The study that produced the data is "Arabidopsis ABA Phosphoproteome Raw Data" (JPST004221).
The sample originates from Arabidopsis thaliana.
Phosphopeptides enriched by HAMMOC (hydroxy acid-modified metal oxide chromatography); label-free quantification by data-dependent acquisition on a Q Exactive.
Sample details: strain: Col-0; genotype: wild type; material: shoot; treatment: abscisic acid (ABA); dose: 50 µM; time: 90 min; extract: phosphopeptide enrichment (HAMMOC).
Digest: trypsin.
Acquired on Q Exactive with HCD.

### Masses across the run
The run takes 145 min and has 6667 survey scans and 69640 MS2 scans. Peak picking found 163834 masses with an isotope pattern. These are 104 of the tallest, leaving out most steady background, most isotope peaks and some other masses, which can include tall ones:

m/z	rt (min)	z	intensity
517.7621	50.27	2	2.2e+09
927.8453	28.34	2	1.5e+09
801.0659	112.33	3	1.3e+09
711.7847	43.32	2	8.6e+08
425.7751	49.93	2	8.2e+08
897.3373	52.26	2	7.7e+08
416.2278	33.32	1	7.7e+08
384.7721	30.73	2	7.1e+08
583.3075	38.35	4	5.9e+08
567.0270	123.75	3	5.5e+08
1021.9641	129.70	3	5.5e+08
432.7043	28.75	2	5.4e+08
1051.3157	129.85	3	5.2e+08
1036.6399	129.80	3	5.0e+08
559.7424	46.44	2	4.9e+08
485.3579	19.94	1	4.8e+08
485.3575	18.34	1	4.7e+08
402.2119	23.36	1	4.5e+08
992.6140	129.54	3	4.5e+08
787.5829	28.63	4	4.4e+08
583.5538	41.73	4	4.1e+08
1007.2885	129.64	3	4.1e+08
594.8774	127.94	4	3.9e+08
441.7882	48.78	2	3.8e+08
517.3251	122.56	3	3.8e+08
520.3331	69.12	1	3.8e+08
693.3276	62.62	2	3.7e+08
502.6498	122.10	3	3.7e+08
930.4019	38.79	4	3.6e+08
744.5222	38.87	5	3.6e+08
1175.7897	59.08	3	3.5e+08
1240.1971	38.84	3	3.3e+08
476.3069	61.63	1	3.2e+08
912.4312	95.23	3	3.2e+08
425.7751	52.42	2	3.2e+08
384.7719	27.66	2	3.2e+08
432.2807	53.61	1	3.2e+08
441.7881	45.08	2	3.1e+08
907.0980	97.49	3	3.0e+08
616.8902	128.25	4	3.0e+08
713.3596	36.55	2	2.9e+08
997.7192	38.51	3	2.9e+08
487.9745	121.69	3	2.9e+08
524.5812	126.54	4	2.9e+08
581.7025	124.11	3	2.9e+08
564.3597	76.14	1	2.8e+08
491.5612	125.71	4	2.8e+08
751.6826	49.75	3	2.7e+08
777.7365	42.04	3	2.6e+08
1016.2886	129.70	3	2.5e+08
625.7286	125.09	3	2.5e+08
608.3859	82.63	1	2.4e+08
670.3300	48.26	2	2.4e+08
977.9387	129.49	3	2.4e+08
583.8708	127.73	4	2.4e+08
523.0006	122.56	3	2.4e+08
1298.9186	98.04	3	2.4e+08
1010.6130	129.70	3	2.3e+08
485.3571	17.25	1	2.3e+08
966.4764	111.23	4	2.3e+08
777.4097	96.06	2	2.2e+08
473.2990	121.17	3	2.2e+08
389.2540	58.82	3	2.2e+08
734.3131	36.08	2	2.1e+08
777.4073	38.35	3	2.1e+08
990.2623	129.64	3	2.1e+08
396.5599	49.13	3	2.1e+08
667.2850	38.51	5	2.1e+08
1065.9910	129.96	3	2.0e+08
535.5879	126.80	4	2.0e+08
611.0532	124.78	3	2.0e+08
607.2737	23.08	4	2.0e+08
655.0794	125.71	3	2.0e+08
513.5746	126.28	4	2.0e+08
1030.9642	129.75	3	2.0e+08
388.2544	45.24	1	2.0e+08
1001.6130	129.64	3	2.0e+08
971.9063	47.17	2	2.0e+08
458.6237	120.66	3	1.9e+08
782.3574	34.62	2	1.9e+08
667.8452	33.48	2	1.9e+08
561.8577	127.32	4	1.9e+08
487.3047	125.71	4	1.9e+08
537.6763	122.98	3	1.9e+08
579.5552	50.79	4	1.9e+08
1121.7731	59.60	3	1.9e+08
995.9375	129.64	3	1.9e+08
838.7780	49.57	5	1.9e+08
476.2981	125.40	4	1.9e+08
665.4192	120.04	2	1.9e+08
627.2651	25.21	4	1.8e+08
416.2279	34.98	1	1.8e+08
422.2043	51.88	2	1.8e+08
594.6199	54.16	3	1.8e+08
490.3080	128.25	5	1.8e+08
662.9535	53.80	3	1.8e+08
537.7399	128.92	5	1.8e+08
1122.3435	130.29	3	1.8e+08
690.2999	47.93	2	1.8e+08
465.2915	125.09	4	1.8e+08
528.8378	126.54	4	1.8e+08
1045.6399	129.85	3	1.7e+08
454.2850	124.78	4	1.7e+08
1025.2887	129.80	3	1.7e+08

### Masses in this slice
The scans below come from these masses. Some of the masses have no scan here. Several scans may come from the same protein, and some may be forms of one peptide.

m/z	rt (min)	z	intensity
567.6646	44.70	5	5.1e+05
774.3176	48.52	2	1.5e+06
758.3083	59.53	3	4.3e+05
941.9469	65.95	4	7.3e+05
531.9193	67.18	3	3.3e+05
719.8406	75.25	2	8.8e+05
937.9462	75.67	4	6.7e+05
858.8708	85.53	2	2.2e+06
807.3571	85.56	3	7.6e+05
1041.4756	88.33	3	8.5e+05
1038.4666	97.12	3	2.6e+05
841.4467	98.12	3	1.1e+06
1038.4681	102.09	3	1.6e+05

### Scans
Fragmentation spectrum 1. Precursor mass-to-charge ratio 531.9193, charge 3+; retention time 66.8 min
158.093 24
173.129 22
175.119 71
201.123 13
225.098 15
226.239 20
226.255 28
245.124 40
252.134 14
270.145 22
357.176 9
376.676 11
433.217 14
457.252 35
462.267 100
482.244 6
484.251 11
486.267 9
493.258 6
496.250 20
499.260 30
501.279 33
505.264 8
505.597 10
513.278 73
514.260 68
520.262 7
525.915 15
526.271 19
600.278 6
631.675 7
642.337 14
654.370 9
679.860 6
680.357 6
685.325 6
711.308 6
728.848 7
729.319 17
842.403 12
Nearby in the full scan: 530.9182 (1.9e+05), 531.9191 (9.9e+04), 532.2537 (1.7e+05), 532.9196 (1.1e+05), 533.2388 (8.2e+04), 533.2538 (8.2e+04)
Peaks accounted for:
y1-NH3 158.09
y1 175.12
b2 225.10
y6++ 376.68
y7++ 433.22
y4 457.25
p-H3PO4+++ 499.26
b9-H3PO4++ 520.26
p-H2O+++ 525.92
y5-H3PO4 526.27
b5 600.28
y6-H3PO4 654.37
y12-H3PO4++ 679.86
y12-H3PO4++ M+1 680.36
y11++ 685.33
b6-H2O 711.31
y12++ 728.85
b6 729.32
b7 842.40
Match: HSFLDELKS(+79.97)PNAR
Estimated confidence: confident
Protein: Pumilio homolog 5 (APUM5, Q9LJX4)

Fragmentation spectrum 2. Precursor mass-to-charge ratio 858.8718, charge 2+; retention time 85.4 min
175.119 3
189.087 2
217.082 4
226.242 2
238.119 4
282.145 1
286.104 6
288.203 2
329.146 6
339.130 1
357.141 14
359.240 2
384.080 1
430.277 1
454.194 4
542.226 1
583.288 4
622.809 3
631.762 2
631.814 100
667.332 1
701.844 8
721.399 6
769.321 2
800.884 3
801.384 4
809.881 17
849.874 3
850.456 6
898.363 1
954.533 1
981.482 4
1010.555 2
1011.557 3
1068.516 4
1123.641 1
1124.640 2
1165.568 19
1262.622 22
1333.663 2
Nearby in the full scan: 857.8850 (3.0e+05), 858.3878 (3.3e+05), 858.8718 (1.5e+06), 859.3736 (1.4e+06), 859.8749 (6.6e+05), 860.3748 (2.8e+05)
Peaks accounted for:
y1 175.12
a2 189.09
b2 217.08
internal PPS 282.15
b3-H3PO4 286.10
y2 288.20
b4-H3PO4 357.14
y3 359.24
b3 384.08
y4 430.28
b5-H3PO4 454.19
internal PPSME 542.23
y11++ 583.29
y12-H2O++ 622.81
y12++ 631.81
y13++ 667.33
y14-H3PO4++ 701.84
y7 721.40
b8-H3PO4 769.32
p-H3PO4++ 809.88
b9-H3PO4 898.36
y9 981.48
y10 1068.52
y11 1165.57
y12 1262.62
y13 1333.66
Match: SES(+79.97)APPSMEGSFAALR
Estimated confidence: confident
Protein: Pumilio homolog 5 (APUM5, Q9LJX4)

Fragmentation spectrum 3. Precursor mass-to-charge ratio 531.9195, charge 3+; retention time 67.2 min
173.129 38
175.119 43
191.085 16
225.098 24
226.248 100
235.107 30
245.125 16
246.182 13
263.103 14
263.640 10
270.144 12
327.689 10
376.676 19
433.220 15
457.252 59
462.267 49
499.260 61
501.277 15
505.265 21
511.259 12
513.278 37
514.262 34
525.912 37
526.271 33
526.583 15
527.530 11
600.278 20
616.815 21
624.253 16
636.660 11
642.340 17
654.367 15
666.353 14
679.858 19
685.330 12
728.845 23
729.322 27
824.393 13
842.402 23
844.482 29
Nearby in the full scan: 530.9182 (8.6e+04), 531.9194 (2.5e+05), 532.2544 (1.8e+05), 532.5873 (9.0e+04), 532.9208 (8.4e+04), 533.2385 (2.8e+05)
The same precursor as scan 1 and at about the same time. The peaks in common include scan 1's b6, b7, y1, y4, y6++, y7++, y11++ and y12++.
Peaks accounted for:
y1 175.12
b2 225.10
internal SF 235.11
y5-H3PO4++ 263.64
y6-H3PO4++ 327.69
y6++ 376.68
y7++ 433.22
y4 457.25
p-H3PO4+++ 499.26
p-H2O+++ 525.91
y5-H3PO4 526.27
b5 600.28
y5 624.25
y6-H3PO4 654.37
y12-H3PO4++ 679.86
y11++ 685.33
y12++ 728.85
b6 729.32
b7-H2O 824.39
b7 842.40
Match: HSFLDELKS(+79.97)PNAR
Estimated confidence: confident
Protein: Pumilio homolog 5 (APUM5, Q9LJX4)

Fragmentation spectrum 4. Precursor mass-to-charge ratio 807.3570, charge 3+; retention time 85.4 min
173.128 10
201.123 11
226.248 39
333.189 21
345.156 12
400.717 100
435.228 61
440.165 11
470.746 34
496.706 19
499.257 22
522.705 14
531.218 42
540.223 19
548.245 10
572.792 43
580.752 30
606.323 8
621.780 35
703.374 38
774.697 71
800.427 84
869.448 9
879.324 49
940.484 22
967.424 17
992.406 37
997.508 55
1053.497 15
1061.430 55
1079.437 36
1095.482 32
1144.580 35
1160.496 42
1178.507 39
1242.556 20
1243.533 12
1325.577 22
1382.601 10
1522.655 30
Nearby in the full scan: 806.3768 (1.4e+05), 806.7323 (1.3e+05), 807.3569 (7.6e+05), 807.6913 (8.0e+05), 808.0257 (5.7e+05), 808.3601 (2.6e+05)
Peaks accounted for:
internal LS-CO 173.13
internal LS 201.12
y3 333.19
y8++ 400.72
y9-H3PO4++ 435.23
b8++ 440.17
y10-H3PO4++ 470.75
b9++ 496.71
y11-H3PO4++ 499.26
b10-H2O++ 531.22
b10++ 540.22
y11++ 548.25
y12-H3PO4++ 572.79
b11-H2O++ 580.75
y6 606.32
y12++ 621.78
y7 703.37
p-H3PO4+++ 774.70
y8 800.43
y9-H3PO4 869.45
b8 879.32
y10-H3PO4 940.48
y9 967.42
b9 992.41
y11-H3PO4 997.51
b10-H2O 1061.43
b10 1079.44
y11 1095.48
y12-H3PO4 1144.58
b11-H2O 1160.50
b11 1178.51
y12 1242.56
b12 1325.58
b13 1382.60
b15-H3PO4 1522.66
Match: (-17.03)-QASHEDNNLSVFGAS(+79.97)PPSSVASR
Estimated confidence: confident
Protein: Pumilio homolog 5 (APUM5, Q9LJX4)

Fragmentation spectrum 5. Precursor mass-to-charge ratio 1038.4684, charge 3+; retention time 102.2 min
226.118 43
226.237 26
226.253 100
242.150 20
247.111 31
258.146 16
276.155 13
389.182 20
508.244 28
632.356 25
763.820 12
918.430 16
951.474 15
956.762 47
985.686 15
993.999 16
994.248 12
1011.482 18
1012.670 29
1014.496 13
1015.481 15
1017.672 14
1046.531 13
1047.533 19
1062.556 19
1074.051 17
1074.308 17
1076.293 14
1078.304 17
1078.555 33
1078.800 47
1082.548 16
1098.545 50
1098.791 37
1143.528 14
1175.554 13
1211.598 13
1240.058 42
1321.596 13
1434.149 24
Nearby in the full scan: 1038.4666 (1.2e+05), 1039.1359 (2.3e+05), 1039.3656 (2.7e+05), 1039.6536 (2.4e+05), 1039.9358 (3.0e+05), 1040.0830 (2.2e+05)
Peaks accounted for:
b2 247.11
y14++ 763.82
y11 1175.55
y24++ 1240.06
y25++ 1321.60
y27++ 1434.15
Match: VM(+15.99)PQYPGSPLASPVM(+15.99)PSS(+79.97)PVGGMMSHFGR
Estimated confidence: tentative
Lower-ranked matches: VM(+15.99)PQYPGSPLASPVM(+15.99)PS(+79.97)SPVGGMMSHFGR, doubtful
Protein: Pumilio homolog 5 (APUM5, Q9LJX4), if the peptide is right

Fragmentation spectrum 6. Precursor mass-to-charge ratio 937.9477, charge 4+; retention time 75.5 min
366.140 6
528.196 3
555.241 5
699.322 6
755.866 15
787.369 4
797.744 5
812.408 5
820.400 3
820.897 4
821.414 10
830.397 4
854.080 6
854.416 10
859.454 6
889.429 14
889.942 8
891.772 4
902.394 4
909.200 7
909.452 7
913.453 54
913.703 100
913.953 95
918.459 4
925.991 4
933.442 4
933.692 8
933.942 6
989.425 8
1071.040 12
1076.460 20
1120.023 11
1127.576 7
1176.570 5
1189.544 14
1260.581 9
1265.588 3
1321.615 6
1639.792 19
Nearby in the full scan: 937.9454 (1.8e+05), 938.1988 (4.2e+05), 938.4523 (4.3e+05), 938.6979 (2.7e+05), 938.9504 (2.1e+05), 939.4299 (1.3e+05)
Peaks accounted for:
y13++ 699.32
y14++ 755.87
y7 787.37
b22+++ 830.40
b23+++ 854.08
b23+++ M+1 854.42
b24+++ 891.77
y8 902.39
p-H3PO4++++ 913.45
p-H3PO4++++ M+1 913.70
p-H3PO4++++ M+2 913.95
p-H2O++++ 933.44
p-NH3++++ 933.69
p-NH3++++ M+1 933.94
y9 989.43
b20-H3PO4++ 1071.04
y10 1076.46
b20++ 1120.02
b21-H3PO4++ 1127.58
b21++ 1176.57
y11 1189.54
y12 1260.58
Match: S(+79.97)IADMIQRPHSAGNRPIAQDIHAISSDTSSEHAR
Estimated confidence: tentative
Lower-ranked matches: SIADMIQRPHS(+79.97)AGNRPIAQDIHAISSDTSSEHAR, doubtful
Protein: a variant or close relative of Pumilio homolog 5 (APUM5, Q9LJX4), if the peptide is right

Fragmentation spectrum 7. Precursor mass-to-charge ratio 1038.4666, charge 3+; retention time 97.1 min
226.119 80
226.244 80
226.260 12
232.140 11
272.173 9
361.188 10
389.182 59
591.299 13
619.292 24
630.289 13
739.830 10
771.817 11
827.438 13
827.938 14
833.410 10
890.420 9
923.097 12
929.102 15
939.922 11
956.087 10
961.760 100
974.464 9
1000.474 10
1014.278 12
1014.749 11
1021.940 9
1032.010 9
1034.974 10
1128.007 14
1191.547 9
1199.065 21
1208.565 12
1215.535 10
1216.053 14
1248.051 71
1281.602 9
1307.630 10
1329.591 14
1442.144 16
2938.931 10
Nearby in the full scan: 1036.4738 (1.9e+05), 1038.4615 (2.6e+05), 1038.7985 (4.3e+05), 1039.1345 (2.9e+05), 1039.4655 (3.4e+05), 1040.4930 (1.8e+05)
Peaks accounted for:
y2 232.14
internal PQY 389.18
a5 591.30
b5 619.29
internal PQYPGS 630.29
y14++ 771.82
y27+++ 961.76
y11 1191.55
y24-H3PO4++ 1199.07
y24-CH4SO++ 1216.05
y24++ 1248.05
b13-H2O 1307.63
y25++ 1329.59
y27++ 1442.14
Match: VMPQYPGSPLASPVM(+15.99)PSS(+79.97)PVGGM(+15.99)MSHFGR
Estimated confidence: doubtful
Lower-ranked matches: VMPQYPGSPLASPVM(+15.99)PS(+79.97)SPVGGMM(+15.99)SHFGR, doubtful; VMPQYPGSPLASPVM(+15.99)PS(+79.97)SPVGGM(+15.99)MSHFGR, doubtful
Protein: Pumilio homolog 5 (APUM5, Q9LJX4), if the peptide is right

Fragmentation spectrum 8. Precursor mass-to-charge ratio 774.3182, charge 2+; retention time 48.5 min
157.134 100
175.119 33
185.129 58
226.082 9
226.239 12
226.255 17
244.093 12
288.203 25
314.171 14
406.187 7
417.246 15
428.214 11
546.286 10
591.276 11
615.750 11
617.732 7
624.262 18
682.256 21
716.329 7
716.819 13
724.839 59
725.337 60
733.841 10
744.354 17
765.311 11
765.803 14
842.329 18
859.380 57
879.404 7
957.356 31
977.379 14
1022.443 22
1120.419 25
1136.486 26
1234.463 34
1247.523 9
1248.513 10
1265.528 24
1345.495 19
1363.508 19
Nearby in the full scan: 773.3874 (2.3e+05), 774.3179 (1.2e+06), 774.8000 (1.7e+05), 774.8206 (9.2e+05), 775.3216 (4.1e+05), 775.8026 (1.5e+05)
Peaks accounted for:
a2 157.13
y1 175.12
b2 185.13
internal EN-H2O 226.08
internal EN 244.09
y2 288.20
b3 314.17
y3 417.25
b4 428.21
y4 546.29
b5 591.28
y9++ 617.73
y10++ 682.26
y6-H3PO4 744.35
p-H2O++ 765.31
p-NH3++ 765.80
y6 842.33
y7-H3PO4 859.38
y7 957.36
y8-H3PO4 1022.44
y8 1120.42
y9-H3PO4 1136.49
y9 1234.46
y10-H3PO4 1265.53
y10-H2O 1345.50
y10 1363.51
Match: AIENYDS(+79.97)EEEIR
Estimated confidence: confident
Protein: Pumilio homolog 5 (APUM5, Q9LJX4)

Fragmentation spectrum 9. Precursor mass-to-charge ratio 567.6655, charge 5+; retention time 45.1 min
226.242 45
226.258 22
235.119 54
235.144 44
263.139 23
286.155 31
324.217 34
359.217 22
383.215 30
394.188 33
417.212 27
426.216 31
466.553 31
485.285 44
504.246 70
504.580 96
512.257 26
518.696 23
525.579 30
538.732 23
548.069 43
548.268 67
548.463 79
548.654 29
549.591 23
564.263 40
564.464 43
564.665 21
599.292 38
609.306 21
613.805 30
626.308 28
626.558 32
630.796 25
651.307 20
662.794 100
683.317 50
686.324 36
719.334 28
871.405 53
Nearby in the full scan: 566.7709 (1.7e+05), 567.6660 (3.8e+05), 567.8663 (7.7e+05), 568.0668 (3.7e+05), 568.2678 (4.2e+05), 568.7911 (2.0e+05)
Peaks accounted for:
b2 235.12
y3 383.22
y7++ 394.19
y13+++ 466.55
y14+++ 504.25
y14+++ M+1 504.58
y4 512.26
b14+++ 525.58
y10++ 538.73
p-H3PO4^5 548.07
p-H3PO4^5 M+1 548.27
p-NH3^5 564.26
p-NH3^5 M+1 564.46
p-NH3^5 M+2 564.67
y5 599.29
b12-H3PO4++ 613.81
y12++ 630.80
b12++ 662.79
b19+++ 683.32
y6 686.32
b13++ 719.33
b16-NH3++ 871.41
Match: PHS(+79.97)AGNRPIAQDIHAISSDTSSEHAR
Estimated confidence: fairly confident
Protein: Pumilio homolog 5 (APUM5, Q9LJX4)

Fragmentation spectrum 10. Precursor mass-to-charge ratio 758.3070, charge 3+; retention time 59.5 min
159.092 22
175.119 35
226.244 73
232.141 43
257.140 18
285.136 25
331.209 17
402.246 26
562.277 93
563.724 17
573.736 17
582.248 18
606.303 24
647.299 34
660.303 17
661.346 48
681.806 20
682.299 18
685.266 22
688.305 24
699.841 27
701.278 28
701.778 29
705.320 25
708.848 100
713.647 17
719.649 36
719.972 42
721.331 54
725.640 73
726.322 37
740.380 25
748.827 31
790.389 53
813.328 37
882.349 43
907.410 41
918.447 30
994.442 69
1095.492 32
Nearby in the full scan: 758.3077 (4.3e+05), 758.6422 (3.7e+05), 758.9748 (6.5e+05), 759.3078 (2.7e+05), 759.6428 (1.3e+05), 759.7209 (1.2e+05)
Peaks accounted for:
imm(W) 159.09
y1 175.12
a2 257.14
b2 285.14
y5 606.30
y11++ 647.30
y12-H3PO4++ 681.81
b6 685.27
y6 721.33
b7 813.33
b8-H3PO4 882.35
y7 907.41
y8 994.44
y9 1095.49
Match: HFGDNNQS(+79.97)PTTSWDNM(+15.99)GIR
Estimated confidence: confident
Protein: Pumilio homolog 5 (APUM5, Q9LJX4)

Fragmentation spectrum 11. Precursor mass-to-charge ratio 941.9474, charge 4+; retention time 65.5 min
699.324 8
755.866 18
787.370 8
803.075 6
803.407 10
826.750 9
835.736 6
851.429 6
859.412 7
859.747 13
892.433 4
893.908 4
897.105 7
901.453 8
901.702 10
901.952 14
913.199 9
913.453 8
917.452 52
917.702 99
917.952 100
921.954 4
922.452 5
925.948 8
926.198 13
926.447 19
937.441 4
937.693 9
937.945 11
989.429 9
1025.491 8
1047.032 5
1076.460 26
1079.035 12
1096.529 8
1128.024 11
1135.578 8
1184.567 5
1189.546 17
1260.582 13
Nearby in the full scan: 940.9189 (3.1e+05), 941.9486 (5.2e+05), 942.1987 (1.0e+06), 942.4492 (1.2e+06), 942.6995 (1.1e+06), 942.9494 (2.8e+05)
Peaks accounted for:
y13++ 699.32
y14++ 755.87
y7 787.37
b22+++ 835.74
b23+++ 859.41
b23+++ M+1 859.75
b24+++ 897.11
b8-H3PO4 913.45
p-H3PO4++++ 917.45
p-H3PO4++++ M+1 917.70
p-H3PO4++++ M+2 917.95
p-CH4SO++++ 925.95
p-CH4SO++++ M+1 926.20
p-CH4SO++++ M+2 926.45
p-H2O++++ 937.44
p-NH3++++ 937.69
p-NH3++++ M+1 937.95
y9 989.43
y10 1076.46
b20-H3PO4++ 1079.04
b20++ 1128.02
b21-H3PO4++ 1135.58
b21++ 1184.57
y11 1189.55
y12 1260.58
Match: S(+79.97)IADM(+15.99)IQRPHSAGNRPIAQDIHAISSDTSSEHAR
Estimated confidence: tentative
Lower-ranked matches: SIADM(+15.99)IQRPHS(+79.97)AGNRPIAQDIHAISSDTSSEHAR, doubtful
Protein: a variant or close relative of Pumilio homolog 5 (APUM5, Q9LJX4), if the peptide is right

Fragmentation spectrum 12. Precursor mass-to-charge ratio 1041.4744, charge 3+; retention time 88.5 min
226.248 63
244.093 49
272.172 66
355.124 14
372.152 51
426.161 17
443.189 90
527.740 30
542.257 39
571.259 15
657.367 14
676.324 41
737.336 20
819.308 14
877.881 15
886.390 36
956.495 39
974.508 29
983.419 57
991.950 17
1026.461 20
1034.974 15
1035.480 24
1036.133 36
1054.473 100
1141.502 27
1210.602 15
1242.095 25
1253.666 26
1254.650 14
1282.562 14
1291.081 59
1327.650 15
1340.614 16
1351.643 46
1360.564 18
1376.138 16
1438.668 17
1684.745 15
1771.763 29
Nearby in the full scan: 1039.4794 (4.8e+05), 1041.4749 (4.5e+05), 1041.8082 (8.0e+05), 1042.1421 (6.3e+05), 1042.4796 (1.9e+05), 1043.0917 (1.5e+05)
Peaks accounted for:
b2 244.09
y2 272.17
b3-NH3 355.12
b3 372.15
b4-NH3 426.16
b4 443.19
y9++ 527.74
b5 542.26
y10++ 571.26
y12++ 676.32
y6 737.34
b16-NH3++ 877.88
b16++ 886.39
y9-H3PO4 956.50
b19-NH3++ 1026.46
b19++ 1034.97
p-H2O+++ 1035.48
y9 1054.47
y10 1141.50
y23-H3PO4++ 1242.10
y12-H3PO4 1253.67
y23-NH3++ 1282.56
y23++ 1291.08
y24++ 1340.61
y12 1351.64
b12 1360.56
y25++ 1376.14
y13 1438.67
b15 1684.75
b16 1771.76
Match: DQQAVGYM(+15.99)ANHEPLNSPLSPGYGLQS(+79.97)PR
Estimated confidence: fairly confident
Protein: Pumilio homolog 5 (APUM5, Q9LJX4)

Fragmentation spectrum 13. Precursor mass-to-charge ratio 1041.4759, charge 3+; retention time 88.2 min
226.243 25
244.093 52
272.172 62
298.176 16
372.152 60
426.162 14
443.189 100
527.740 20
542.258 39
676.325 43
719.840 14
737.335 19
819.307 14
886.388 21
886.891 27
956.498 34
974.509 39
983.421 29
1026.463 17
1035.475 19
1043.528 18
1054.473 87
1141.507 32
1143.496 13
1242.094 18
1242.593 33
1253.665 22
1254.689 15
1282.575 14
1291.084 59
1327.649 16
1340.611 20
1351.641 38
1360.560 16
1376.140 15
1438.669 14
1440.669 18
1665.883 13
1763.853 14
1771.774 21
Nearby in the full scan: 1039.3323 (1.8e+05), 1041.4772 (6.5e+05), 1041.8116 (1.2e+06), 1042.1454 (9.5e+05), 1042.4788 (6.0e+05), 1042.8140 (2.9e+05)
The same precursor as scan 12 and at about the same time. Shared peaks include scan 12's y9++, y10, y12, y12++, y13, y23++, y24++ and y25++.
Peaks accounted for:
b2 244.09
y2 272.17
internal SPL 298.18
b3 372.15
b4-NH3 426.16
b4 443.19
y9++ 527.74
b5 542.26
y12++ 676.33
y13++ 719.84
y6 737.34
b16++ 886.39
b16++ M+1 886.89
y9-H3PO4 956.50
b19-NH3++ 1026.46
p-H2O+++ 1035.48
y10-H3PO4 1043.53
y9 1054.47
y10 1141.51
y23-H3PO4++ 1242.09
y23-H3PO4++ M+1 1242.59
y12-H3PO4 1253.67
y23-NH3++ 1282.58
y23++ 1291.08
y24++ 1340.61
y12 1351.64
b12 1360.56
y25++ 1376.14
y13 1438.67
b16 1771.77
Match: DQQAVGYM(+15.99)ANHEPLNSPLSPGYGLQS(+79.97)PR
Estimated confidence: fairly confident
Protein: Pumilio homolog 5 (APUM5, Q9LJX4)

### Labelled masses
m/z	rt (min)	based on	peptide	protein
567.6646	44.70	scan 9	PHS(+79.97)AGNRPIAQDIHAISSDTSSEHAR	APUM5
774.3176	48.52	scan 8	AIENYDS(+79.97)EEEIR	APUM5
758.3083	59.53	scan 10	HFGDNNQS(+79.97)PTTSWDNM(+15.99)GIR	APUM5
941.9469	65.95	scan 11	S(+79.97)IADM(+15.99)IQRPHSAGNRPIAQDIHAISSDTSSEHAR (only a guess)	a variant or close relative of APUM5, if the peptide is right
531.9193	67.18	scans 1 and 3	HSFLDELKS(+79.97)PNAR	APUM5
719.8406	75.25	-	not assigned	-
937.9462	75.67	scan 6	S(+79.97)IADMIQRPHSAGNRPIAQDIHAISSDTSSEHAR (only a guess)	a variant or close relative of APUM5, if the peptide is right
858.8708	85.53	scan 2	SES(+79.97)APPSMEGSFAALR	APUM5
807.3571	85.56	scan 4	(-17.03)-QASHEDNNLSVFGAS(+79.97)PPSSVASR	APUM5
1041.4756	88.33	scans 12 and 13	DQQAVGYM(+15.99)ANHEPLNSPLSPGYGLQS(+79.97)PR	APUM5
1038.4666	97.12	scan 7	VMPQYPGSPLASPVM(+15.99)PSS(+79.97)PVGGM(+15.99)MSHFGR (only a guess)	APUM5, if the peptide is right
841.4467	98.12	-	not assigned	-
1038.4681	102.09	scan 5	VM(+15.99)PQYPGSPLASPVM(+15.99)PSS(+79.97)PVGGMMSHFGR (only a guess)	APUM5, if the peptide is right

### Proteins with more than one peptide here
- Scans 1, 2, 3, 4, 8, 9, 10, 12 and 13: 7 peptides of Pumilio homolog 5 (APUM5, Q9LJX4). These scans cover residues 60-75, 92-103, 137-155, 213-238, 289-311, 502-529 and 610-622 of its 961 residues. Scans 5, 6, 7 and 11 may belong here too.